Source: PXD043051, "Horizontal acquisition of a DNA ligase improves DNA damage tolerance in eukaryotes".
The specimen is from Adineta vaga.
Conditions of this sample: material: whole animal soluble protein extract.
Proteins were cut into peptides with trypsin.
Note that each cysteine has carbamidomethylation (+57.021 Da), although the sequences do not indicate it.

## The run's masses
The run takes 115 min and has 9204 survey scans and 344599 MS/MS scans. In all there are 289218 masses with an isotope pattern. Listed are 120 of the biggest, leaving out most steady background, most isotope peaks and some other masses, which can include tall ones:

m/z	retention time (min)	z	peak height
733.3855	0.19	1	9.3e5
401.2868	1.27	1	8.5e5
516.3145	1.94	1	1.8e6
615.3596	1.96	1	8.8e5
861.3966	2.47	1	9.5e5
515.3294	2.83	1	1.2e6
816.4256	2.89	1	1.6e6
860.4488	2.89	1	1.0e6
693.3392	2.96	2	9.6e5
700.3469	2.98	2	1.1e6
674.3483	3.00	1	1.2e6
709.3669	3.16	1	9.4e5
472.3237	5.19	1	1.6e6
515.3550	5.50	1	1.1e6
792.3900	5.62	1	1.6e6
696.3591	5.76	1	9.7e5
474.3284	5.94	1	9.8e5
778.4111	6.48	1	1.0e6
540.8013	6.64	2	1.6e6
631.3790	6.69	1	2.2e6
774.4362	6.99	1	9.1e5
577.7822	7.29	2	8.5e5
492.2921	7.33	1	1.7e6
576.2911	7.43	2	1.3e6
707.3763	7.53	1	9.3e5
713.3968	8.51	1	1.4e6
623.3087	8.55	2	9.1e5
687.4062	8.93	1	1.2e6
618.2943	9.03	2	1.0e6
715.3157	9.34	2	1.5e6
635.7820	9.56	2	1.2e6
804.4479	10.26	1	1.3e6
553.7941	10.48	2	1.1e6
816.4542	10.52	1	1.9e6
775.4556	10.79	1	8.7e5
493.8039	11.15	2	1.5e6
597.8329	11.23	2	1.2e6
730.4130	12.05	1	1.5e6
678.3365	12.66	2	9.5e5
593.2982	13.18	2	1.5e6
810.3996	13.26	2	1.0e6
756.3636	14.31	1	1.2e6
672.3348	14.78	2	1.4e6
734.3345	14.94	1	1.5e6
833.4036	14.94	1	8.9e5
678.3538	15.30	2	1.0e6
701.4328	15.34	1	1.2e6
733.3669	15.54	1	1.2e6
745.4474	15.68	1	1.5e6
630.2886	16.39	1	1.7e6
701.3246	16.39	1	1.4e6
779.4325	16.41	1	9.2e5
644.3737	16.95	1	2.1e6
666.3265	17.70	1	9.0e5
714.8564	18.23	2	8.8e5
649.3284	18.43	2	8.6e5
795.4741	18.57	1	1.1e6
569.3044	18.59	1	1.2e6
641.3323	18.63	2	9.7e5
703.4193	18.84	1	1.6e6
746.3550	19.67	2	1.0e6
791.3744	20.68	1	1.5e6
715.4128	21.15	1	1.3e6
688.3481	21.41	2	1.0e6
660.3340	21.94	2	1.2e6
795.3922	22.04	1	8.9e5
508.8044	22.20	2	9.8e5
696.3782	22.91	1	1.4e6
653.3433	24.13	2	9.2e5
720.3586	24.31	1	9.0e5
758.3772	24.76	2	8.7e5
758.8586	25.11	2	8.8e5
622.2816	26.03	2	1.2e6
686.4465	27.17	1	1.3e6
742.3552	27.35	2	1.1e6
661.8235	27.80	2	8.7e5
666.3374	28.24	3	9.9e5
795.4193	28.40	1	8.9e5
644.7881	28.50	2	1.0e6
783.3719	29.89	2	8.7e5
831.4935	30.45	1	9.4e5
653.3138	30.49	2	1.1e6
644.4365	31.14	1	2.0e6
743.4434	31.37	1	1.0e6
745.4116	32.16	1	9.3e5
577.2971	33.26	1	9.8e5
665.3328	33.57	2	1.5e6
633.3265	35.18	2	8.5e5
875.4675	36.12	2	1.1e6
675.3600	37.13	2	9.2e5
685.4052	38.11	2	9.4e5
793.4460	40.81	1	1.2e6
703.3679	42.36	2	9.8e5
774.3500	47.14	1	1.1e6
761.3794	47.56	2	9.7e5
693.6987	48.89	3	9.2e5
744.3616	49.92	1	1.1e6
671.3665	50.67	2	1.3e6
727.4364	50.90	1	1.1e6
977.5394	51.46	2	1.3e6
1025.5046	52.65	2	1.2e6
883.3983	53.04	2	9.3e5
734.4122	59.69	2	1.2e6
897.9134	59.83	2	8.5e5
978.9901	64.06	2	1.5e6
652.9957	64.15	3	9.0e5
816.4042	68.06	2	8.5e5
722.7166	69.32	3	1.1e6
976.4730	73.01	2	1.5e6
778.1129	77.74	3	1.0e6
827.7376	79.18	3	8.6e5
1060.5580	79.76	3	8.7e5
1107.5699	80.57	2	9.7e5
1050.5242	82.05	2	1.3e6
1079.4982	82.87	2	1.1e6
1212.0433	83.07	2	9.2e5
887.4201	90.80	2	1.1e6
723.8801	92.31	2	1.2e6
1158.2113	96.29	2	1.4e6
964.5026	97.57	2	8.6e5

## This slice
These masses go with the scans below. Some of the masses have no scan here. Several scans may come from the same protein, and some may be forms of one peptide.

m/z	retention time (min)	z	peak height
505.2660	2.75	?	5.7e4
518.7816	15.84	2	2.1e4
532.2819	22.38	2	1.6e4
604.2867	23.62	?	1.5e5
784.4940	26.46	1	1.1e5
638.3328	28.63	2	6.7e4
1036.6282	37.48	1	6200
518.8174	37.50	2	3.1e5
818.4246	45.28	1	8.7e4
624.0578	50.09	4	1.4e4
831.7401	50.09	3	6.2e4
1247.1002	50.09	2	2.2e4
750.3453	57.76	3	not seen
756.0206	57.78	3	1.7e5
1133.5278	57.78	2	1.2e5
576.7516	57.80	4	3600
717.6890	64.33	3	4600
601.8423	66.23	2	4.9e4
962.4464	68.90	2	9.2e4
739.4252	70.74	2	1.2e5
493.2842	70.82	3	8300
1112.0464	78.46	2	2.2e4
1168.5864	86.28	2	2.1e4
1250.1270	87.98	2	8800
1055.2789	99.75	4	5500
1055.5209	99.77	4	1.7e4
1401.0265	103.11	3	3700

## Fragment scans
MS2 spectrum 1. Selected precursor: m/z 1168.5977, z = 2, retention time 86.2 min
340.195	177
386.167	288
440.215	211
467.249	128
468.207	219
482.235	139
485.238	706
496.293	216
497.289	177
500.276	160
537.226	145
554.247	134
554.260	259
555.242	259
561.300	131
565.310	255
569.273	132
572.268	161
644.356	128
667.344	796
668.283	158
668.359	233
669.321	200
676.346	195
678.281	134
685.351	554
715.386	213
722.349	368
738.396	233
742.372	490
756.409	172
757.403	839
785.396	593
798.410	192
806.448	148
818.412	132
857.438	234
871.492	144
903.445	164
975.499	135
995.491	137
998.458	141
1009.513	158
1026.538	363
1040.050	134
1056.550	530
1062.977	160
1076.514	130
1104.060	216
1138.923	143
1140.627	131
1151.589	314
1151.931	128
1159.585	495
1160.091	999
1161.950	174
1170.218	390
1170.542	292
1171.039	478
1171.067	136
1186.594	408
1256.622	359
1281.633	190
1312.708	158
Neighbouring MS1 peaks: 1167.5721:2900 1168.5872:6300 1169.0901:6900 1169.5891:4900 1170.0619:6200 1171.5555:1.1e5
Top candidate: QEQVSLGPQIAEGELNFGVAHI
Estimated confidence: very strong, 99%
Runners-up: nothing close
Source protein: a variant or close relative of 40S ribosomal protein S14 (BJG266_LOCUS26132, A0A814RX23, Adineta steineri)
Peak labels:
1160.091 p-NH3(2+)
757.403 y7
667.344 b6-H2O
485.238 b4
685.351 b6
1056.550 y10
1159.585 p-H2O(2+)
742.372 b7
1256.622 y12
1151.589 b11
386.167 b3
554.260 b5-H2O
555.242 b5-NH3
468.207 b4-NH3
496.293 y5
676.346 y13-H2O(2+)
340.195 y3
572.268 b5
1040.050 y20(2+)

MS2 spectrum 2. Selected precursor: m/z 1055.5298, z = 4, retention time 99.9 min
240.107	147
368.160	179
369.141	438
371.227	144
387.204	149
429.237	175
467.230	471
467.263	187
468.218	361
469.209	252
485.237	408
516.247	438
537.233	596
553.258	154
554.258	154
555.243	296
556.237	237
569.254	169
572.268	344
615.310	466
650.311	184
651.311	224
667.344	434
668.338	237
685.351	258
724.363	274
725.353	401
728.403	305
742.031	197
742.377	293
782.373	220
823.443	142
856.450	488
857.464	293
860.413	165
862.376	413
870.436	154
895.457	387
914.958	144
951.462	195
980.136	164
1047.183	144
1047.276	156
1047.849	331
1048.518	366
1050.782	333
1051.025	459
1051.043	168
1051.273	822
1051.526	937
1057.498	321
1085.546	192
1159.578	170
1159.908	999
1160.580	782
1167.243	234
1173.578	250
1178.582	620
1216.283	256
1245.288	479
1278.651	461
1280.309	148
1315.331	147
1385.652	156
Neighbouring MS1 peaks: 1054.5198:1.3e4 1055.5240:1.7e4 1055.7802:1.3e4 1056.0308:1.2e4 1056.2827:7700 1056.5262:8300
Top candidate: QEQVSLGPQIAEGELNFGVAHIYASFNDTFVHVTDLSGK via the M+1 peak
Estimated confidence: weak, 45%
Runners-up: QEQVSLGPQIAEGELNFGVAHIYASFN[+0.9840]DTFVHVTDLSGK, very weak, 5%
Either deamidation, or the instrument picked a heavier isotope.
Source protein: a variant or close relative of 40S ribosomal protein S14 (BJG266_LOCUS26132, A0A814RX23, Adineta steineri), if the peptide is right
Peak labels under the best match:
1051.526 p-NH3(4+)+2i
1051.273 p-NH3(4+)+i
1178.582 y33(3+)
856.450 y8
1245.288 y35(3+)
467.230 b4-H2O
1051.025 p-NH3(4+)
369.141 b3-NH3
667.344 b6-H2O
485.237 b4
725.353 b7-NH3
572.268 b5
1050.782 p-H2O(4+)
555.243 b5-NH3
742.377 b7
724.363 b7-H2O
685.351 b6
1216.283 y34(3+)
469.209 int(YASF)
668.338 b6-NH3
1167.243 b32(3+)
651.311 y12-NH3(2+)
1085.546 y10-NH3
368.160 b3-H2O
429.237 int(VTDL)
1159.578 b22(2+)
860.413 y16-H2O(2+)
980.136 y27(3+)
554.258 b5-H2O

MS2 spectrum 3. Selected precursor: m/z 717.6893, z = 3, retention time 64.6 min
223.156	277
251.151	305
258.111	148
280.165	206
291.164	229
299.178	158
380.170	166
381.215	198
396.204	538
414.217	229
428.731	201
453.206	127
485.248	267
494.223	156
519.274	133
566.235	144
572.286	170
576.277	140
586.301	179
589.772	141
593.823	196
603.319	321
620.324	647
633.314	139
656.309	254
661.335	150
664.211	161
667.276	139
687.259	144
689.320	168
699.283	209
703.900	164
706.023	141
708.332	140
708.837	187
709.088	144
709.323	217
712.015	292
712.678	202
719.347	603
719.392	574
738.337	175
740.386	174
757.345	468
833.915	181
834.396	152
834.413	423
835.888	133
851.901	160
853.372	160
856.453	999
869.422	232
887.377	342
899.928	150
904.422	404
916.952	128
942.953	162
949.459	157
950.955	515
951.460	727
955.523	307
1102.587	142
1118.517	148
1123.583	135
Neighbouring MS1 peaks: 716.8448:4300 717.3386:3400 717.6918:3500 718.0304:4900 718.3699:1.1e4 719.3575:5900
Top candidate: HIYASFNDTFVHVTDLSGK
Estimated confidence: very strong, 99%
Runners-up: nothing close
Source protein: 40S ribosomal protein S14 (BJG266_LOCUS26132, A0A814RX23, Adineta steineri)
Peak labels:
856.453 y8
951.460 y17(2+)+i
620.324 y6
719.347 b6
719.392 y7
396.204 b3-H2O
950.955 y17(2+)
955.523 y9
251.151 b2
712.015 p-NH3(3+)
223.156 a2
485.248 b4
869.422 y16(2+)
291.164 y3
414.217 b3
428.731 y8(2+)
708.837 b12-NH3(2+)+i
833.915 y15(2+)
572.286 b5
1102.587 y10
589.772 b10-H2O(2+)
708.332 b12-NH3(2+)
519.274 y5
453.206 int(HVTD)

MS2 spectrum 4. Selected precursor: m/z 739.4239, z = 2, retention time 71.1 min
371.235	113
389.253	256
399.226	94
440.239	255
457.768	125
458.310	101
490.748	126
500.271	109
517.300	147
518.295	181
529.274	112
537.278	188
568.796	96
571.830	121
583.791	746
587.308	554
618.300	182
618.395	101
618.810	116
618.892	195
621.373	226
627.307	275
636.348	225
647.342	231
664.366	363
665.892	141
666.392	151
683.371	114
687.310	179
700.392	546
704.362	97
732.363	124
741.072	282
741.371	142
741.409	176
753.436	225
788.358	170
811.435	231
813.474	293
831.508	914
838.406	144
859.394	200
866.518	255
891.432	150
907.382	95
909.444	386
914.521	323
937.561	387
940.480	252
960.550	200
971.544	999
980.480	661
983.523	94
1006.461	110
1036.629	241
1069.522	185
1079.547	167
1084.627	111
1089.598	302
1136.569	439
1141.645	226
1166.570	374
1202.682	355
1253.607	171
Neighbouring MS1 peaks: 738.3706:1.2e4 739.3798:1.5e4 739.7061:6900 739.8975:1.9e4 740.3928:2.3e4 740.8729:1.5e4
Top candidate: FKLEEPIYLLGR
Estimated confidence: very strong, 99%
Runners-up: nothing close
Source protein: Small ribosomal subunit protein uS9 (EDS130_LOCUS13499, A0A814EYM3, Adineta ricciae)
Peak labels:
831.508 y7
1202.682 y10
1089.598 y9
389.253 b3
647.342 b5
621.373 y5
960.550 y8
518.295 b4
666.392 y11(2+)+i
665.892 y11(2+)
458.310 y4

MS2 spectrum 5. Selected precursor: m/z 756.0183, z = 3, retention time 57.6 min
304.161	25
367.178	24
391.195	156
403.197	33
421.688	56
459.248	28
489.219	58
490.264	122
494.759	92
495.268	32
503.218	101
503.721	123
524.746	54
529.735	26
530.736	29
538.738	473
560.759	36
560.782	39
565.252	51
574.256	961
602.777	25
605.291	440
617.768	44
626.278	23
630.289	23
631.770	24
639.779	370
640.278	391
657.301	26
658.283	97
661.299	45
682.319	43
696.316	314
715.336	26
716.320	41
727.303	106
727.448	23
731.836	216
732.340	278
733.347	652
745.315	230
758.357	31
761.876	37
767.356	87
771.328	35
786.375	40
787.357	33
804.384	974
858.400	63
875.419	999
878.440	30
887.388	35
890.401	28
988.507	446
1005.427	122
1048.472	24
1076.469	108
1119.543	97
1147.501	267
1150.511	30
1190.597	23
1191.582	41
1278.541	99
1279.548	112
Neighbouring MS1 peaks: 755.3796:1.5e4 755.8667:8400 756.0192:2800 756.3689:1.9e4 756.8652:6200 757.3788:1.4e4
Top candidate: ADRDEASPYAAM[+15.9949]LAAQDVAER
Estimated confidence: strong, 90%
Runners-up: nothing close
Source protein: 40S ribosomal protein S14 (BJG266_LOCUS26132, A0A814RX23, Adineta steineri)
Peak labels:
574.256 b11(2+)
538.738 b10(2+)
640.278 b6-H2O
732.340 y20(3+)
1147.501 b11
745.315 b7
503.721 b9(2+)+i
1005.427 b9
1076.469 b10
727.303 b7-H2O
503.218 b9(2+)
1119.543 y10
658.283 b6
421.688 b8(2+)
565.252 b11-H2O(2+)
403.197 int(PYAA)
529.735 b10-H2O(2+)
304.161 y2
1048.472 a10
630.289 a6
1190.597 y11

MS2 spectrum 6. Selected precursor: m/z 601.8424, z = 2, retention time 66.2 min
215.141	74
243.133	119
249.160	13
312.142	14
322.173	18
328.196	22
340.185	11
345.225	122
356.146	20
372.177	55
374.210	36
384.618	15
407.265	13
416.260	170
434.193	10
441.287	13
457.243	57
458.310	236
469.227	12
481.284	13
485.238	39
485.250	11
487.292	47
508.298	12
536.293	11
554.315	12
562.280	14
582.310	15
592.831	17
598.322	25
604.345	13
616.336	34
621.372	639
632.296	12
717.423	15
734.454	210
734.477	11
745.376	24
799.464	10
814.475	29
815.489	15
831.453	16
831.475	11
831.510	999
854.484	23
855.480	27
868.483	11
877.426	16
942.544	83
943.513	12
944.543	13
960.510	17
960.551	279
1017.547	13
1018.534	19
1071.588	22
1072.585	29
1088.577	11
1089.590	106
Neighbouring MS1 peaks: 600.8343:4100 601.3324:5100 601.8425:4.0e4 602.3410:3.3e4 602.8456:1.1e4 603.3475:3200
Compared with scan 4, the neutral mass is about 275.16 Da lighter. Shared peaks include scan 4's y4, y5, y7, y8 and y9. Moved by the same mass: that scan's b4 to 243.133 (b2 here), b5 to 372.177 (b3 here).
Top candidate: LEEPIYLLGR
Estimated confidence: very strong, 99%
Runners-up: nothing close
Source protein: Small ribosomal subunit protein uS9 (EDS130_LOCUS13499, A0A814EYM3, Adineta ricciae)
Peak labels:
831.510 y7
621.372 y5
960.551 y8
458.310 y4
734.454 y6
416.260 y7(2+)
345.225 y3
243.133 b2
1089.590 y9
942.544 y8-H2O
215.141 a2
372.177 b3
487.292 int(PIYL)
374.210 int(PIY)
1072.585 y9-H2O+i
814.475 y7-NH3
745.376 b6
1071.588 y9-H2O
328.196 y3-NH3
356.146 int(EEP)
322.173 int(EPI-H2O)
592.831 p-H2O(2+)
582.310 b5
717.423 y6-NH3
441.287 y4-NH3
604.345 y5-NH3
469.227 b4
554.315 a5
943.513 y8-NH3
340.185 int(EPI)
536.293 y9-H2O(2+)

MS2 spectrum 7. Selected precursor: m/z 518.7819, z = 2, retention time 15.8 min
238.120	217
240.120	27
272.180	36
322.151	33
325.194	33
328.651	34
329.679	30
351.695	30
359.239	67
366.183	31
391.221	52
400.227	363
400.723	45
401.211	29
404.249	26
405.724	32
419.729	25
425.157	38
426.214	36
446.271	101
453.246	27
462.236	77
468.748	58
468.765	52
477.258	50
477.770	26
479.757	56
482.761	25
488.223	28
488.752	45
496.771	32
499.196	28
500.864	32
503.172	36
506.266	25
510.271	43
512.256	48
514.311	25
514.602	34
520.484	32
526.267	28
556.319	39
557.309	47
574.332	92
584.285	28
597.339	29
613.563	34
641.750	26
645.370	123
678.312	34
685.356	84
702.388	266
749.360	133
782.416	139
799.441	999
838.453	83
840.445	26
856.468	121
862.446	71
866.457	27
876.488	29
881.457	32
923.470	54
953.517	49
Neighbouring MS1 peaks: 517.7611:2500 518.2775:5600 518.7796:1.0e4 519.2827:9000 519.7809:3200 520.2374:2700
Top candidate: T[-18.0106]PGPGAQSALR
Estimated confidence: strong, 90%
Runners-up: nothing close
Source protein: 40S ribosomal protein S14 (BJG266_LOCUS26132, A0A814RX23, Adineta steineri)
Peak labels:
799.441 y8
400.227 y8(2+)
702.388 y7
238.120 b3
782.416 y8-NH3
749.360 b9
645.370 y6
856.468 y9
446.271 y4
574.332 y5
685.356 y7-NH3
838.453 y9-H2O
862.446 b10
359.239 y3
468.748 y10-NH3(2+)
391.221 y8-H2O(2+)
477.258 y10(2+)
953.517 y10
557.309 y5-NH3
510.271 p-NH3(2+)
556.319 y5-H2O
678.312 b8
351.695 y7(2+)
419.729 y9-H2O(2+)

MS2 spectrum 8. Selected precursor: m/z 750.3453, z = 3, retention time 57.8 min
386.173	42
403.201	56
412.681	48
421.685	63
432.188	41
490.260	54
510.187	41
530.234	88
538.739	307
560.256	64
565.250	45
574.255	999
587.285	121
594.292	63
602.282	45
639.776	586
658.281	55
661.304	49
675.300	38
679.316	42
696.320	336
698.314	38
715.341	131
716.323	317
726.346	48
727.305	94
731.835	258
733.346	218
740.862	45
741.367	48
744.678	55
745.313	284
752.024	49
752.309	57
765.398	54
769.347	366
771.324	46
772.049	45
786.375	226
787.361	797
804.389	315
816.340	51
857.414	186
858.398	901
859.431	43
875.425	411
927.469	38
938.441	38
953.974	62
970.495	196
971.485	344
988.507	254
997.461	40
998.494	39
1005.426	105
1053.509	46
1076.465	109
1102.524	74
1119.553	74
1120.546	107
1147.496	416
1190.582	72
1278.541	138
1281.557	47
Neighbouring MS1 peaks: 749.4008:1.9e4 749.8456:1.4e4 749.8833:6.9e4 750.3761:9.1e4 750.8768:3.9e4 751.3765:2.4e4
Top candidate: no reliable match

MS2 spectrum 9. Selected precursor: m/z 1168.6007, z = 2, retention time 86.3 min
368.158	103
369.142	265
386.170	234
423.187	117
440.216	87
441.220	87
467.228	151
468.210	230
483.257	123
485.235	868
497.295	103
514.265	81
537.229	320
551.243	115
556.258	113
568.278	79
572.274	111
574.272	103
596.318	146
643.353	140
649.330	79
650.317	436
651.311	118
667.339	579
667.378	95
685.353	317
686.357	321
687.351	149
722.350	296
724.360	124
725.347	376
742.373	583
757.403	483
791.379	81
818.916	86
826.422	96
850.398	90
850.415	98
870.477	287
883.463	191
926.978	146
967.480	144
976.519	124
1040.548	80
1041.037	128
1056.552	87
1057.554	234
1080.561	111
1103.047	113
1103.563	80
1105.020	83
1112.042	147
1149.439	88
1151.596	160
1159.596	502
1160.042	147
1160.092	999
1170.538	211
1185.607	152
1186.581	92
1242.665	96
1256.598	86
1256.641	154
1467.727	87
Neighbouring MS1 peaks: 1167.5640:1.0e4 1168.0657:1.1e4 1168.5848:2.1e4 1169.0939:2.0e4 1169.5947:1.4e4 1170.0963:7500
Same precursor as scan 1 and at about the same time. Recurring here: scan 1's b4, b5, b6, b7, b11, y7, y10 and y12.
Top candidate: QEQVSLGPQIAEGELNFGVAHI
Estimated confidence: very strong, 99%
Runners-up: nothing close
Source protein: a variant or close relative of 40S ribosomal protein S14 (BJG266_LOCUS26132, A0A814RX23, Adineta steineri)
Peak labels:
1160.092 p-NH3(2+)
485.235 b4
742.373 b7
667.339 b6-H2O
1159.596 p-H2O(2+)
757.403 y7
725.347 b7-NH3
685.353 b6
870.477 y8
369.142 b3-NH3
386.170 b3
468.210 b4-NH3
1151.596 b11
1256.641 y12
1185.607 y11
467.228 b4-H2O
967.480 b9
643.353 y6
724.360 b7-H2O
1103.047 b21(2+)
572.274 b5
1080.561 b10
368.158 b3-H2O
826.422 y16(2+)
1056.552 y10

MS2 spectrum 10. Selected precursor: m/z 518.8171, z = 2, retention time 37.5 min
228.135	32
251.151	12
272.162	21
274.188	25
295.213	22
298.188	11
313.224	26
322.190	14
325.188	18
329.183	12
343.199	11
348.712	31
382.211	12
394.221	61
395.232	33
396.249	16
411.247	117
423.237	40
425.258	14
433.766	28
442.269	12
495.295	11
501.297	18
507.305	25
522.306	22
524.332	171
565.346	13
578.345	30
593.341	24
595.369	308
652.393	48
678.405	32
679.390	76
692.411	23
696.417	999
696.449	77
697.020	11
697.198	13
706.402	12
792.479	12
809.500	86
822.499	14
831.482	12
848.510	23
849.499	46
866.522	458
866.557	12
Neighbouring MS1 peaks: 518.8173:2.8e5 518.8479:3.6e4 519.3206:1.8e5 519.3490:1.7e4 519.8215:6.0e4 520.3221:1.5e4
Top candidate: GLGITALHVR
Estimated confidence: very strong, 99%
Runners-up: nothing close
Source protein: 40S ribosomal protein S14 (BJG266_LOCUS26132, A0A814RX23, Adineta steineri)
Peak labels:
696.417 y6
866.522 y8
595.369 y5
524.332 y4
411.247 y3
809.500 y7
679.390 y6-NH3
394.221 y3-NH3
849.499 y8-NH3
423.237 int(TALH)
678.405 y6-H2O
228.135 b3
348.712 y6(2+)
578.345 y5-NH3
433.766 y8(2+)
507.305 y4-NH3
274.188 y2
848.510 y8-H2O
272.162 int(GIT)
396.249 y7-H2O(2+)
322.190 int(ALH)
251.151 int(LH)
442.269 b5
792.479 y7-NH3
298.188 y5(2+)
343.199 int(GITA)
495.295 b6-H2O

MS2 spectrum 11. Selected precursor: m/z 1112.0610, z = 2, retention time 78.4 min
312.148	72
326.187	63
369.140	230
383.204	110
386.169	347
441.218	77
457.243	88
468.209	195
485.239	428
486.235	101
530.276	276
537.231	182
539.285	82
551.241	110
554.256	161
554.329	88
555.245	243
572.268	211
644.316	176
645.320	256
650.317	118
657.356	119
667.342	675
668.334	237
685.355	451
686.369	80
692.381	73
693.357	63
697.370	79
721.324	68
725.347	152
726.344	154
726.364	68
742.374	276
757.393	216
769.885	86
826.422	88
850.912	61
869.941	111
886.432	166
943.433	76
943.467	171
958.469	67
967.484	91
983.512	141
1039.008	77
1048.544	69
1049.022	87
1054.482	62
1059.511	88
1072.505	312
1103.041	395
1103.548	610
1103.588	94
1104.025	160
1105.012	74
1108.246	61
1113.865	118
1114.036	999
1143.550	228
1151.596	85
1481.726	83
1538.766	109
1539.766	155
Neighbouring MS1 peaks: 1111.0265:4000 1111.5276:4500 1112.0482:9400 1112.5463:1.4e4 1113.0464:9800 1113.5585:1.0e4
Against scan 1, the neutral mass is about 113.07 Da lighter. The peaks in common include scan 1's b3, b4, b5, b6, b7 and b11. Shifted by that mass, divided by the ion's charge: that scan's y7 to 644.316 (y6 here), y10 to 943.467 (y9 here), y12 to 1143.550 (y11 here), y20(2+) to 983.512 (y19(2+) here).
Top candidate: QEQVSLGPQIAEGELNFGVAH
Estimated confidence: very strong, 99%
Runners-up: nothing close
Source protein: a variant or close relative of 40S ribosomal protein S14 (BJG266_LOCUS26132, A0A814RX23, Adineta steineri)
Peak labels:
667.342 b6-H2O
1103.548 p-NH3(2+)
685.355 b6
485.239 b4
1103.041 p-H2O(2+)
386.169 b3
1072.505 y10
530.276 y5
742.374 b7
555.245 b5-NH3
668.334 b6-NH3
369.140 b3-NH3
1143.550 y11
757.393 y7
572.268 b5
468.209 b4-NH3
644.316 y6
943.467 y9
886.432 y8
554.256 b5-H2O
1539.766 y15+i
725.347 b7-NH3
983.512 y19(2+)
657.356 a6
869.941 y17(2+)
383.204 y4
1538.766 y15
967.484 b9
457.243 a4
826.422 y16(2+)
769.885 y15(2+)
1151.596 b11
1481.726 y14
539.285 int(PQIAE)
1039.008 y20-H2O(2+)
326.187 y3
1054.482 y10-H2O

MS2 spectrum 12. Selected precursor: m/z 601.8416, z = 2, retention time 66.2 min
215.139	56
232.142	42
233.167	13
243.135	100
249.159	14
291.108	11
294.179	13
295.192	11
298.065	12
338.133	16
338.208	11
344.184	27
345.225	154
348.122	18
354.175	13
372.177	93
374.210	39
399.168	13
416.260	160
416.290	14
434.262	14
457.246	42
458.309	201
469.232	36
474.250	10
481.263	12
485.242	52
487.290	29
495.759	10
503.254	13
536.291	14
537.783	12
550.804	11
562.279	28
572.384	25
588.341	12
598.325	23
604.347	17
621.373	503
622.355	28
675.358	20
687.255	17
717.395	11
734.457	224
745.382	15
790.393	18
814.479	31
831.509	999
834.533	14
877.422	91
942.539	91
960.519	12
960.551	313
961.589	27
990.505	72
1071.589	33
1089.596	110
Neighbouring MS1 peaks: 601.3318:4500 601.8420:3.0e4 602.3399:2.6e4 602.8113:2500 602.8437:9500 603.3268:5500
Same precursor as scan 6 and at about the same time. Shared peaks include scan 6's y3, y4, y5, y6, y7, y7(2+), y8 and y9.
Top candidate: LEEPIYLLGR
Estimated confidence: very strong, 99%
Runners-up: nothing close
Source protein: Small ribosomal subunit protein uS9 (EDS130_LOCUS13499, A0A814EYM3, Adineta ricciae)
Peak labels:
831.509 y7
621.373 y5
960.551 y8
734.457 y6
458.309 y4
416.260 y7(2+)
345.225 y3
1089.596 y9
243.135 b2
372.177 b3
942.539 y8-H2O
215.139 a2
232.142 y2
374.210 int(PIY)
469.232 b4
1071.589 y9-H2O
814.479 y7-NH3
487.290 int(PIYL)
344.184 a3
604.347 y5-NH3
745.382 b6
536.291 y9-H2O(2+)
503.254 int(EPIY)

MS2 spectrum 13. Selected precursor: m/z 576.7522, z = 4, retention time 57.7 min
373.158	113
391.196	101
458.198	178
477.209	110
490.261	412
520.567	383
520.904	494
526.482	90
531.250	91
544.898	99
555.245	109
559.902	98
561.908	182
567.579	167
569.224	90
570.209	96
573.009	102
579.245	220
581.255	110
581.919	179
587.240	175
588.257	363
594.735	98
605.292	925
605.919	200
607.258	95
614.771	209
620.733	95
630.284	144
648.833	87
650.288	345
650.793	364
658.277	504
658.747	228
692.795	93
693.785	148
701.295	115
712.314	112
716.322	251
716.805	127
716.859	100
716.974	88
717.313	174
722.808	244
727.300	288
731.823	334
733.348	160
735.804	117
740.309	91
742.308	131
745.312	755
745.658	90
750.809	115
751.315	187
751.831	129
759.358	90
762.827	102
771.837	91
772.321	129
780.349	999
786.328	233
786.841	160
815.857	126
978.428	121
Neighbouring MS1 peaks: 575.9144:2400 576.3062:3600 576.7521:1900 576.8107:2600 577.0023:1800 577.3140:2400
Top candidate: ADRDEASPYAAM[+15.9949]LAAQDVAER, carrying a calcium ion in place of two protons (+37.947 Da) at an undetermined site
Estimated confidence: weak, 40%
Runners-up: nothing close
Source protein: 40S ribosomal protein S14 (BJG266_LOCUS26132, A0A814RX23, Adineta steineri), if the peptide is right
Peak labels:
780.349 y14(2+)
745.312 b7
658.277 b6
650.793 y12(2+)+i
650.288 y12(2+)
731.823 y13(2+)
727.300 b7-H2O
722.808 y13-H2O(2+)
579.245 y10(2+)
614.771 y11(2+)
458.198 b4
587.240 b5
717.313 a7
630.284 a6
373.158 b7(2+)
570.209 b5-NH3
771.837 y14-NH3(2+)
569.224 b5-H2O

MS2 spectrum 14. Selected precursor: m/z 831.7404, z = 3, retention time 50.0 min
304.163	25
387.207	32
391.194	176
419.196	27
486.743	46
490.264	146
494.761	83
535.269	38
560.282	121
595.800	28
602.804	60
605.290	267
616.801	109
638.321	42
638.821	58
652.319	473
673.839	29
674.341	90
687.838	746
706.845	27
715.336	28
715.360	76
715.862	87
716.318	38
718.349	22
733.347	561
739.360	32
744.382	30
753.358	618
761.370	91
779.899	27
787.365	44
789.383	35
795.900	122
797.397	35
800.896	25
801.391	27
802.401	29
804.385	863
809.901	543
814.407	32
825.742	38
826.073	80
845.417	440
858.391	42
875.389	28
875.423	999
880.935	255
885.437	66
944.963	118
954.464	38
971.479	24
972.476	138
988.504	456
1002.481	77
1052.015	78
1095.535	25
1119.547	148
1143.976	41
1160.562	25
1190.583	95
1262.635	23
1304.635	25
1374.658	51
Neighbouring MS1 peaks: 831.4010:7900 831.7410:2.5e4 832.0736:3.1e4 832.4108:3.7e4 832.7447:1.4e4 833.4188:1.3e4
Relative to scan 5, the neutral mass is about 227.17 Da heavier. Shared peaks include scan 5's y2, y10 and y11. Moved by the same mass, divided by the ion's charge: scan 5's b6 to 885.437 (b8 here), b7 to 972.476 (b9 here), b8(2+) to 535.269 (b10(2+) here), b9(2+) to 616.801 (b11(2+) here), b10(2+) to 652.319 (b12(2+) here).
Top candidate: VKADRDEASPYAAM[+15.9949]LAAQDVAER
Estimated confidence: strong, 90%
Runners-up: nothing close
Source protein: 40S ribosomal protein S14 (BJG266_LOCUS26132, A0A814RX23, Adineta steineri)
Peak labels:
687.838 b13(2+)
652.319 b12(2+)
1119.547 y10
972.476 b9
560.282 y10(2+)
616.801 b11(2+)
1190.583 y11
761.370 y14(2+)
826.073 p-NH3(3+)
885.437 b8
1374.658 b13
486.743 b9(2+)
825.742 p-H2O(3+)
954.464 b9-H2O
535.269 b10(2+)
814.407 b7
595.800 y11(2+)
419.196 int(ASPY)
304.163 y2
1095.535 b21(2+)

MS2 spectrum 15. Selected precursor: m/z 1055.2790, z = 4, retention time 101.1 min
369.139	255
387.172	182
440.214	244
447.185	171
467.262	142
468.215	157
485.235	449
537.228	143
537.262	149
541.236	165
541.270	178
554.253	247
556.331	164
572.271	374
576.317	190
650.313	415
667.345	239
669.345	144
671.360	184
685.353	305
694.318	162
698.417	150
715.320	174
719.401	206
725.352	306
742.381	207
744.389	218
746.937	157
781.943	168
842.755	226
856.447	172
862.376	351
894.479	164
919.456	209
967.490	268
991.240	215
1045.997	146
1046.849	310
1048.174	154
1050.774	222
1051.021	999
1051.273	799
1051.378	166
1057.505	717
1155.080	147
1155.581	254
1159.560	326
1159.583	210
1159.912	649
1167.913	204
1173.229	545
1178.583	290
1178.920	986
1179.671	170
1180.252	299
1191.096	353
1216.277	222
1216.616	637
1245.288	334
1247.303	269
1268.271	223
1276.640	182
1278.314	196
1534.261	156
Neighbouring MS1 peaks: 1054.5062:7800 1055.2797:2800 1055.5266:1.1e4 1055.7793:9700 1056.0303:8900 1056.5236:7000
Compared with scan 9, the neutral mass is about 1881.90 Da heavier. Shared peaks include scan 9's b4, b5, b6, b7 and b9.
Top candidate: QEQVSLGPQIAEGELNFGVAHIYASFNDTFVHVTDLSGK
Estimated confidence: strong, 90%
Runners-up: nothing close
Source protein: a variant or close relative of 40S ribosomal protein S14 (BJG266_LOCUS26132, A0A814RX23, Adineta steineri)
Peak labels:
1051.021 p-NH3(4+)
1178.920 y33(3+)+i
1051.273 p-NH3(4+)+i
1216.616 y34(3+)+i
485.235 b4
572.271 b5
1245.288 y35(3+)
1046.849 y29(3+)
725.352 b7-NH3
685.353 b6
1178.583 y33(3+)
967.490 b9
369.139 b3-NH3
554.253 b5-H2O
667.345 b6-H2O
1050.774 p-H2O(4+)
1216.277 y34(3+)
1159.583 b22(2+)
742.381 b7
719.401 y7
1278.314 y36(3+)
1276.640 b24(2+)
856.447 y8
468.215 b4-NH3
1534.261 y28(2+)

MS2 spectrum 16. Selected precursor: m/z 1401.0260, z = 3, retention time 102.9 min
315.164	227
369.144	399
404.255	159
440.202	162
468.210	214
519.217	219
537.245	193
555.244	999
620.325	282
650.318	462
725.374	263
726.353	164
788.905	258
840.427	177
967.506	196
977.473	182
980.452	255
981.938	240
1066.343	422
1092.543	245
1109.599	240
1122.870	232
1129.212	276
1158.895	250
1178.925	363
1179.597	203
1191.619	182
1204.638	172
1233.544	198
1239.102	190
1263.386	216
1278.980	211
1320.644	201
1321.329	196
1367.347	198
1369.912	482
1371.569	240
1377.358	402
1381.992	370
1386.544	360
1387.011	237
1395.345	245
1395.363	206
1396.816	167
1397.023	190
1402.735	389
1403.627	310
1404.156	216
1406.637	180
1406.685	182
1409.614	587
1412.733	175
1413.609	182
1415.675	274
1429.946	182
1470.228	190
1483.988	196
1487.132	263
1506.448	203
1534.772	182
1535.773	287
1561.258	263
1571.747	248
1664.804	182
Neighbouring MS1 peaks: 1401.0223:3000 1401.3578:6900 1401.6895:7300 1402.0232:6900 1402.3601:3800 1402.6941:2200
Top candidate: [-17.0265]-QEQVSLGPQIAEGELNFGVAHIYASFNDTFVHVTDLSGK
Estimated confidence: weak, 60%
Runners-up: nothing close
Source protein: a variant or close relative of 40S ribosomal protein S14 (BJG266_LOCUS26132, A0A814RX23, Adineta steineri), if the peptide is right
Peak labels:
555.244 b5
650.318 b6-H2O
369.144 b3
620.325 y6
1415.675 y13-NH3
1561.258 y29-NH3(2+)
1395.345 p-NH3(3+)
468.210 b4
1320.644 b13
1664.804 b31-NH3(2+)
404.255 y4

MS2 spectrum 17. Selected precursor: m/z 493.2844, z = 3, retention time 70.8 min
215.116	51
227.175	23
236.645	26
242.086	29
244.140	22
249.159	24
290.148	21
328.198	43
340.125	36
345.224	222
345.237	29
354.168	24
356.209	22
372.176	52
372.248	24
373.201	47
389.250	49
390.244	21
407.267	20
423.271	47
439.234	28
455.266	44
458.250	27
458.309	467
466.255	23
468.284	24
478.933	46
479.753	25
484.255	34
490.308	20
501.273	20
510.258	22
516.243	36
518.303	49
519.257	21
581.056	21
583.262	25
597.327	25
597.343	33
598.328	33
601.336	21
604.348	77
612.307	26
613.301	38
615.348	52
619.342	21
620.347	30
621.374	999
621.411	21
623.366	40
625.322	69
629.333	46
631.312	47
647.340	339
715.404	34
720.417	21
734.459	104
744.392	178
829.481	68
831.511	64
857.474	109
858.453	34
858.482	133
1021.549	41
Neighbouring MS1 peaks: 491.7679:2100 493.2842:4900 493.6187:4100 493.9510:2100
Same neutral mass as scan 4, in a different charge state and at about the same time. Recurring here: that scan's b3, b4, b5, y4, y5 and y7.
Top candidate: FKLEEPIYLLGR
Estimated confidence: very strong, 99%
Runners-up: nothing close
Source protein: Small ribosomal subunit protein uS9 (EDS130_LOCUS13499, A0A814EYM3, Adineta ricciae)
Peak labels:
621.374 y5
458.309 y4
647.340 b5
345.224 y3
744.392 b6
857.474 b7
734.459 y6
604.348 y5-NH3
829.481 a7
831.511 y7
372.176 int(LEE)
615.348 b10-NH3(2+)
215.116 y2-NH3
518.303 b4
389.250 b3
629.333 b5-H2O
328.198 y3-NH3
354.168 int(LEE-H2O)
227.175 int(LL)
619.342 a5
501.273 b4-NH3

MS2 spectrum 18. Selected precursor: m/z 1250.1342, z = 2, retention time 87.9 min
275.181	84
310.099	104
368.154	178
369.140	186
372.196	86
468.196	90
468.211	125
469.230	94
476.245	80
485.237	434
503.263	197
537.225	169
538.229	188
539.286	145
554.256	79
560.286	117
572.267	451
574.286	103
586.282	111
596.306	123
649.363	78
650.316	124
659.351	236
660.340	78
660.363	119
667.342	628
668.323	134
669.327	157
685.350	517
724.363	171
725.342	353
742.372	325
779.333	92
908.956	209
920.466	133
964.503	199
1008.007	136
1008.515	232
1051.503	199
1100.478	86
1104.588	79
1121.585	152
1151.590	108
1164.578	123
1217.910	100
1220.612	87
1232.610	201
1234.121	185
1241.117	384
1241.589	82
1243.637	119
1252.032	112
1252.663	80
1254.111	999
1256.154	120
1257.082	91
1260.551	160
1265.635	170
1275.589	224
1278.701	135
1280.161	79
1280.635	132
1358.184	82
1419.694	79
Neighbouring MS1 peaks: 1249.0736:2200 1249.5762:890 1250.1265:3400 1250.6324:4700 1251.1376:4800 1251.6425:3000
Compared with scan 9, this peptide measures about 163.07 Da heavier. The peaks in common include that scan's b4, b5, b6, b7 and b11. Moved by the same mass: that scan's y7 to 920.466 (y8 here), y12 to 1419.694 (y13 here).
Top candidate: QEQVSLGPQIAEGELNFGVAHIY
Estimated confidence: very strong, 99%
Runners-up: nothing close
Source protein: a variant or close relative of 40S ribosomal protein S14 (BJG266_LOCUS26132, A0A814RX23, Adineta steineri)
Peak labels:
667.342 b6-H2O
685.350 b6
572.267 b5
485.237 b4
1241.117 p-H2O(2+)
725.342 b7-NH3
742.372 b7
659.351 y6
1008.515 y19(2+)+i
964.503 y18(2+)
503.263 y4
369.140 b3-NH3
368.154 b3-H2O
724.363 b7-H2O
1121.585 y21(2+)
1008.007 y19(2+)
668.323 b6-NH3
920.466 y8
1280.635 b12
468.211 b4-NH3
596.306 int(PQIAEG)
1151.590 b11
554.256 b5-H2O
1419.694 y13

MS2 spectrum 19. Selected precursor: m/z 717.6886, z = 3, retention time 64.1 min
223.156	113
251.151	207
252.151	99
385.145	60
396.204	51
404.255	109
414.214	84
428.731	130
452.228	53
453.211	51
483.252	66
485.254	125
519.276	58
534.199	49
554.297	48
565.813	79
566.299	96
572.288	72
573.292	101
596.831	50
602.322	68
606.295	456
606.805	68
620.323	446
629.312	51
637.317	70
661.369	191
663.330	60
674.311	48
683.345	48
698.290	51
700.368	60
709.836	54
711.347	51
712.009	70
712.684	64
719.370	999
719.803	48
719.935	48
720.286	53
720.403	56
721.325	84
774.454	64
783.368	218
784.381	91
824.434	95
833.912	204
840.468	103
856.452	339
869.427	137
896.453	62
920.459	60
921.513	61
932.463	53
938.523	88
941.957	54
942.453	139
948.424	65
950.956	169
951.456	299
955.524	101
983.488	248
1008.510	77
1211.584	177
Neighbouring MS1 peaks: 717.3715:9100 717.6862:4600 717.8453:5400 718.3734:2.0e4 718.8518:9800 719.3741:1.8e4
Same precursor as scan 3 and at about the same time. The peaks in common include that scan's y5, y6, y8, y8(2+), y9, y15(2+), y16(2+) and y17(2+).
Top candidate: HIYASFNDTFVHVTDLSGK
Estimated confidence: very strong, 99%
Runners-up: nothing close
Source protein: 40S ribosomal protein S14 (BJG266_LOCUS26132, A0A814RX23, Adineta steineri)
Peak labels:
620.323 y6
856.452 y8
951.456 y17(2+)+i
251.151 b2
833.912 y15(2+)
950.956 y17(2+)
942.453 y17-NH3(2+)
869.427 y16(2+)
428.731 y8(2+)
485.254 b4
223.156 a2
404.255 y4
955.524 y9
414.214 b3
572.288 b5
712.009 p-NH3(3+)
602.322 y11(2+)
948.424 b8
519.276 y5
941.957 y17-H2O(2+)
453.211 int(HVTD)
396.204 b3-H2O

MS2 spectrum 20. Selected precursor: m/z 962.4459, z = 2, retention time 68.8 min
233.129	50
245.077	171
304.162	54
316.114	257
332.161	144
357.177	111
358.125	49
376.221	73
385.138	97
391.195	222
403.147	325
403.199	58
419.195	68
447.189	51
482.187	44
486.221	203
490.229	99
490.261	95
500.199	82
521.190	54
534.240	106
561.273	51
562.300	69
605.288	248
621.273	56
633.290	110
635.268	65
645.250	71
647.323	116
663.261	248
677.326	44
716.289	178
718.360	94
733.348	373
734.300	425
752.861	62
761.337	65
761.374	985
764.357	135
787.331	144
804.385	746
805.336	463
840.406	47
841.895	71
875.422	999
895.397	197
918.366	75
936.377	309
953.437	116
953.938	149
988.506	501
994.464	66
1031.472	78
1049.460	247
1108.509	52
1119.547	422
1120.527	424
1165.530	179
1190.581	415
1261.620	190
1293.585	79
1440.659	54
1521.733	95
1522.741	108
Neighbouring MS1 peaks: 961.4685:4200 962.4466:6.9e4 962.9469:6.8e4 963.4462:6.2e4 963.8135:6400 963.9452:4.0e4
Relative to scan 5, this peptide measures about 342.16 Da lighter. Recurring here: that scan's y2, y10 and y11. Moved by the same mass: that scan's b9 to 663.261 (b6 here), b10 to 734.300 (b7 here), b11 to 805.336 (b8 here).
Top candidate: DEASPYAAM[+15.9949]LAAQDVAER
Estimated confidence: strong, 90%
Runners-up: nothing close
Source protein: 40S ribosomal protein S14 (BJG266_LOCUS26132, A0A814RX23, Adineta steineri)
Peak labels:
761.374 y14(2+)
805.336 b8
734.300 b7
1119.547 y10
1190.581 y11
403.147 b4
316.114 b3
663.261 b6
1261.620 y12
716.289 b7-H2O
245.077 b2
953.938 p-H2O(2+)+i
332.161 int(PYA)
787.331 b8-H2O
953.437 p-H2O(2+)
1522.741 y14+i
385.138 b4-H2O
1521.733 y14
500.199 b5
645.250 b6-H2O
419.195 int(ASPY)
635.268 a6
752.861 y14-NH3(2+)
403.199 int(PYAA)
304.162 y2
840.406 y16(2+)
482.187 b5-H2O

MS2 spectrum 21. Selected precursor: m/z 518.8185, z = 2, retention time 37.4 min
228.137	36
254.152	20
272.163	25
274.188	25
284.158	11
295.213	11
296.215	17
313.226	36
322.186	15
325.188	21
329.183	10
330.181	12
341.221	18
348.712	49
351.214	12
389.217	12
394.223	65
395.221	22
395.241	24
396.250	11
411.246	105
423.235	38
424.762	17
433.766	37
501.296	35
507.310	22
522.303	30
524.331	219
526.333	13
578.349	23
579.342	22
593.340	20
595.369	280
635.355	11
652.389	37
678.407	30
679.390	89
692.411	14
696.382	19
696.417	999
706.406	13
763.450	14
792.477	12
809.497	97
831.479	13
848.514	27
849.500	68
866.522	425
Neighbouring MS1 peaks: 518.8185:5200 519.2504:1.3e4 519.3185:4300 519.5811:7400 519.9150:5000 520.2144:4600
Same precursor as scan 10 and at about the same time. Shared peaks include scan 10's y3, y4, y5, y6, y6(2+), y7, y8 and y8(2+).
Top candidate: GLGITALHVR
Estimated confidence: very strong, 99%
Runners-up: nothing close
Source protein: 40S ribosomal protein S14 (BJG266_LOCUS26132, A0A814RX23, Adineta steineri)
Peak labels:
696.417 y6
866.522 y8
595.369 y5
524.331 y4
411.246 y3
809.497 y7
679.390 y6-NH3
849.500 y8-NH3
394.223 y3-NH3
348.712 y6(2+)
423.235 int(TALH)
433.766 y8(2+)
313.226 a4
228.137 b3
678.407 y6-H2O
848.514 y8-H2O
272.163 int(GIT)
274.188 y2
578.349 y5-NH3
507.310 y4-NH3
254.152 int(GIT-H2O)
341.221 b4
424.762 y8-H2O(2+)
322.186 int(ALH)
763.450 b8
792.477 y7-NH3
396.250 y7-H2O(2+)

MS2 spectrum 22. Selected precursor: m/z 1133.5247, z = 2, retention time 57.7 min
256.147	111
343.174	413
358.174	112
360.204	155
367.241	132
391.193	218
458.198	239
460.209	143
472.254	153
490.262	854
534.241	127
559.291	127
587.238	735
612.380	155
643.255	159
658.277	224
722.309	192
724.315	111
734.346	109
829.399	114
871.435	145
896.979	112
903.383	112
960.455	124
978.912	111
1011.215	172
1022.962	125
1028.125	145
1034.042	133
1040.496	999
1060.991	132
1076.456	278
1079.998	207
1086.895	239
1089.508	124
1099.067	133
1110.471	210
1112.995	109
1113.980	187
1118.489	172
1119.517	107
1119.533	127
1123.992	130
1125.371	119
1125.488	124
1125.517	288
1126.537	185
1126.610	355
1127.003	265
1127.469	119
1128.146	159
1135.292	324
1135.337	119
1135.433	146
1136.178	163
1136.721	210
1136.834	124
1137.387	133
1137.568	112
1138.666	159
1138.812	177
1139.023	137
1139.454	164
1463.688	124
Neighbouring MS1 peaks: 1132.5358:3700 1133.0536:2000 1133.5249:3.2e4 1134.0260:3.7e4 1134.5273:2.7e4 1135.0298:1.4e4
The same neutral mass as scan 5, at another charge and at about the same time. Shared peaks include that scan's b6, b10 and y10.
Top candidate: ADRDEASPYAAM[+15.9949]LAAQDVAER
Estimated confidence: strong, 90%
Runners-up: nothing close
Source protein: 40S ribosomal protein S14 (BJG266_LOCUS26132, A0A814RX23, Adineta steineri)
Peak labels:
1040.496 y19(2+)
587.238 b5
343.174 b3
1076.456 b10
458.198 b4
658.277 b6
1119.533 y10
1089.508 y20-NH3(2+)
358.174 y3-NH3

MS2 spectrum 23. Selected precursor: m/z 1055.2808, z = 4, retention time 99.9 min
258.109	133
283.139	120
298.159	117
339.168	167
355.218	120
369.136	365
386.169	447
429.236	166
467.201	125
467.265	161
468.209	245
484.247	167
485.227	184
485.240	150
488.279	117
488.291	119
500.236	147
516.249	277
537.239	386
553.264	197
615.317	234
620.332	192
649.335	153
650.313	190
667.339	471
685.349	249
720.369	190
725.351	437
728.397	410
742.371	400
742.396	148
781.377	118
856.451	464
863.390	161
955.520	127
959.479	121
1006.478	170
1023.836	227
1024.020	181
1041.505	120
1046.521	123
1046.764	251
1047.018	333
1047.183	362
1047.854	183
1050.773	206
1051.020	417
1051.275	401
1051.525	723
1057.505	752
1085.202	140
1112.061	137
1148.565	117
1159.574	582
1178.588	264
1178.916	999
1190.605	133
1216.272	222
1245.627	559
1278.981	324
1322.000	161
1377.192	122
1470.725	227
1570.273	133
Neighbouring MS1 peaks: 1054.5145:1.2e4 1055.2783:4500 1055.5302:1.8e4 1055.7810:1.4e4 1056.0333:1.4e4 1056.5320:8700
Same precursor as scan 15. Shared peaks include scan 15's b4, b6, b7, b22(2+), y8, y33(3+) and y34(3+).
Top candidate: QEQVSLGPQIAEGELNFGVAHIYASFNDTFVHVTDLSGK
Estimated confidence: strong, 90%
Runners-up: nothing close
Source protein: a variant or close relative of 40S ribosomal protein S14 (BJG266_LOCUS26132, A0A814RX23, Adineta steineri)
Peak labels:
1178.916 y33(3+)+i
1051.525 p-NH3(4+)+2i
1159.574 b22(2+)
667.339 b6-H2O
856.451 y8
386.169 b3
725.351 b7-NH3
1051.020 p-NH3(4+)
1051.275 p-NH3(4+)+i
742.371 b7
369.136 b3-NH3
1178.588 y33(3+)
685.349 b6
468.209 b4-NH3
1216.272 y34(3+)
1050.773 p-H2O(4+)
620.332 y6
429.236 int(VTDL)
485.240 b4
258.109 b2
955.520 y9
283.139 int(GPQ)
781.377 y14-H2O(2+)

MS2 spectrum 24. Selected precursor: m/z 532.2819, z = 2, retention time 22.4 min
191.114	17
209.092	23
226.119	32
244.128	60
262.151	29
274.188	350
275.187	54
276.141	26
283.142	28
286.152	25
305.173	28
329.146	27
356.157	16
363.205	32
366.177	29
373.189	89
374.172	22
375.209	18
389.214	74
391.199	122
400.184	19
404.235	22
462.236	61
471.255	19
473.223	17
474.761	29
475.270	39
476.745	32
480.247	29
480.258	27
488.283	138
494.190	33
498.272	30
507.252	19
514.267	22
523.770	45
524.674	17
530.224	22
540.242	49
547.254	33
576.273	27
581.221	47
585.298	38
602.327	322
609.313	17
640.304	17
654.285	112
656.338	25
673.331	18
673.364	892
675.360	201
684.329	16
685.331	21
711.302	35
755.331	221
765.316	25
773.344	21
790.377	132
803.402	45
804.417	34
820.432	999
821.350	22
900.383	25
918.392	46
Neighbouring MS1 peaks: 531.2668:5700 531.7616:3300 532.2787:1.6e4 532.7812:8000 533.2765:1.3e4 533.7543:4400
Top candidate: DKFANVDVR
Estimated confidence: very strong, 99%
Runners-up: nothing close
Source protein: Small ribosomal subunit protein uS9 (EDS130_LOCUS13499, A0A814EYM3, Adineta ricciae)
Peak labels:
820.432 y7
673.364 y6
274.188 y2
602.327 y5
488.283 y4
790.377 b7
391.199 b3
373.189 b3-H2O
389.214 y3
462.236 b4
244.128 b2
523.770 p-NH3(2+)
803.402 y7-NH3
585.298 y5-NH3
226.119 b2-H2O
363.205 a3
576.273 b5
329.146 int(NVD)
656.338 y6-NH3
374.172 b3-NH3
773.344 b7-NH3
400.184 int(ANVD)
471.255 y4-NH3

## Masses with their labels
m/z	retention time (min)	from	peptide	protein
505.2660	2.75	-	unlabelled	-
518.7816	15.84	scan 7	T[-18.0106]PGPGAQSALR	40S ribosomal protein S14 (A0A814RX23)
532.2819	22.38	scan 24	DKFANVDVR	Small ribosomal subunit protein uS9 (A0A814EYM3)
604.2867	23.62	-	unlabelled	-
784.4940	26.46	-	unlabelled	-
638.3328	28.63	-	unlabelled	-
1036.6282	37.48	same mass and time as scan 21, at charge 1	GLGITALHVR	40S ribosomal protein S14 (A0A814RX23)
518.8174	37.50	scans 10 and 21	GLGITALHVR	40S ribosomal protein S14 (A0A814RX23)
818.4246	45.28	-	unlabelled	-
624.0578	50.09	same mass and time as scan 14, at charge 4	VKADRDEASPYAAM[+15.9949]LAAQDVAER	40S ribosomal protein S14 (A0A814RX23)
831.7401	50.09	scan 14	VKADRDEASPYAAM[+15.9949]LAAQDVAER	40S ribosomal protein S14 (A0A814RX23)
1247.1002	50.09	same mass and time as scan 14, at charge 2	VKADRDEASPYAAM[+15.9949]LAAQDVAER	40S ribosomal protein S14 (A0A814RX23)
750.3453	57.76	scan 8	unlabelled	-
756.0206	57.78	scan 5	ADRDEASPYAAM[+15.9949]LAAQDVAER	40S ribosomal protein S14 (A0A814RX23)
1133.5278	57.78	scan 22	ADRDEASPYAAM[+15.9949]LAAQDVAER	40S ribosomal protein S14 (A0A814RX23)
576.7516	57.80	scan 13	ADRDEASPYAAM[+15.9949]LAAQDVAER with a calcium ion in place of two protons (+37.947 Da) (unlocalised) (only a guess)	40S ribosomal protein S14 (A0A814RX23), if the peptide is right
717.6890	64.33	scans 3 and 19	HIYASFNDTFVHVTDLSGK	40S ribosomal protein S14 (A0A814RX23)
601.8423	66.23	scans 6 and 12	LEEPIYLLGR	Small ribosomal subunit protein uS9 (A0A814EYM3)
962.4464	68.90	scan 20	DEASPYAAM[+15.9949]LAAQDVAER	40S ribosomal protein S14 (A0A814RX23)
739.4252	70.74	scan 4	FKLEEPIYLLGR	Small ribosomal subunit protein uS9 (A0A814EYM3)
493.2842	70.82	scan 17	FKLEEPIYLLGR	Small ribosomal subunit protein uS9 (A0A814EYM3)
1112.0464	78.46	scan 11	QEQVSLGPQIAEGELNFGVAH	a variant or close relative of 40S ribosomal protein S14 (A0A814RX23)
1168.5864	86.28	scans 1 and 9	QEQVSLGPQIAEGELNFGVAHI	a variant or close relative of 40S ribosomal protein S14 (A0A814RX23)
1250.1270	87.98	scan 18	QEQVSLGPQIAEGELNFGVAHIY	a variant or close relative of 40S ribosomal protein S14 (A0A814RX23)
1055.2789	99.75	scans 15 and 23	QEQVSLGPQIAEGELNFGVAHIYASFNDTFVHVTDLSGK	a variant or close relative of 40S ribosomal protein S14 (A0A814RX23)
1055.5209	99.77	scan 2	QEQVSLGPQIAEGELNFGVAHIYASFNDTFVHVTDLSGK via the M+1 peak (only a guess)	a variant or close relative of 40S ribosomal protein S14 (A0A814RX23), if the peptide is right
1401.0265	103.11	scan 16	[-17.0265]-QEQVSLGPQIAEGELNFGVAHIYASFNDTFVHVTDLSGK (uncertain)	a variant or close relative of 40S ribosomal protein S14 (A0A814RX23), if the peptide is right

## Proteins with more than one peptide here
- Scans 1, 3, 5, 7, 9, 10, 11, 14, 15, 18, 19, 20, 21, 22 and 23: 10 peptides of 40S ribosomal protein S14 (BJG266_LOCUS26132, A0A814RX23, Adineta steineri) or of its close relatives. Scans 2, 13 and 16 may belong here too.
- Scans 4, 6, 12, 17 and 24: 3 peptides of Small ribosomal subunit protein uS9 (EDS130_LOCUS13499, A0A814EYM3, Adineta ricciae). These scans cover residues 48-68 of its 145 residues.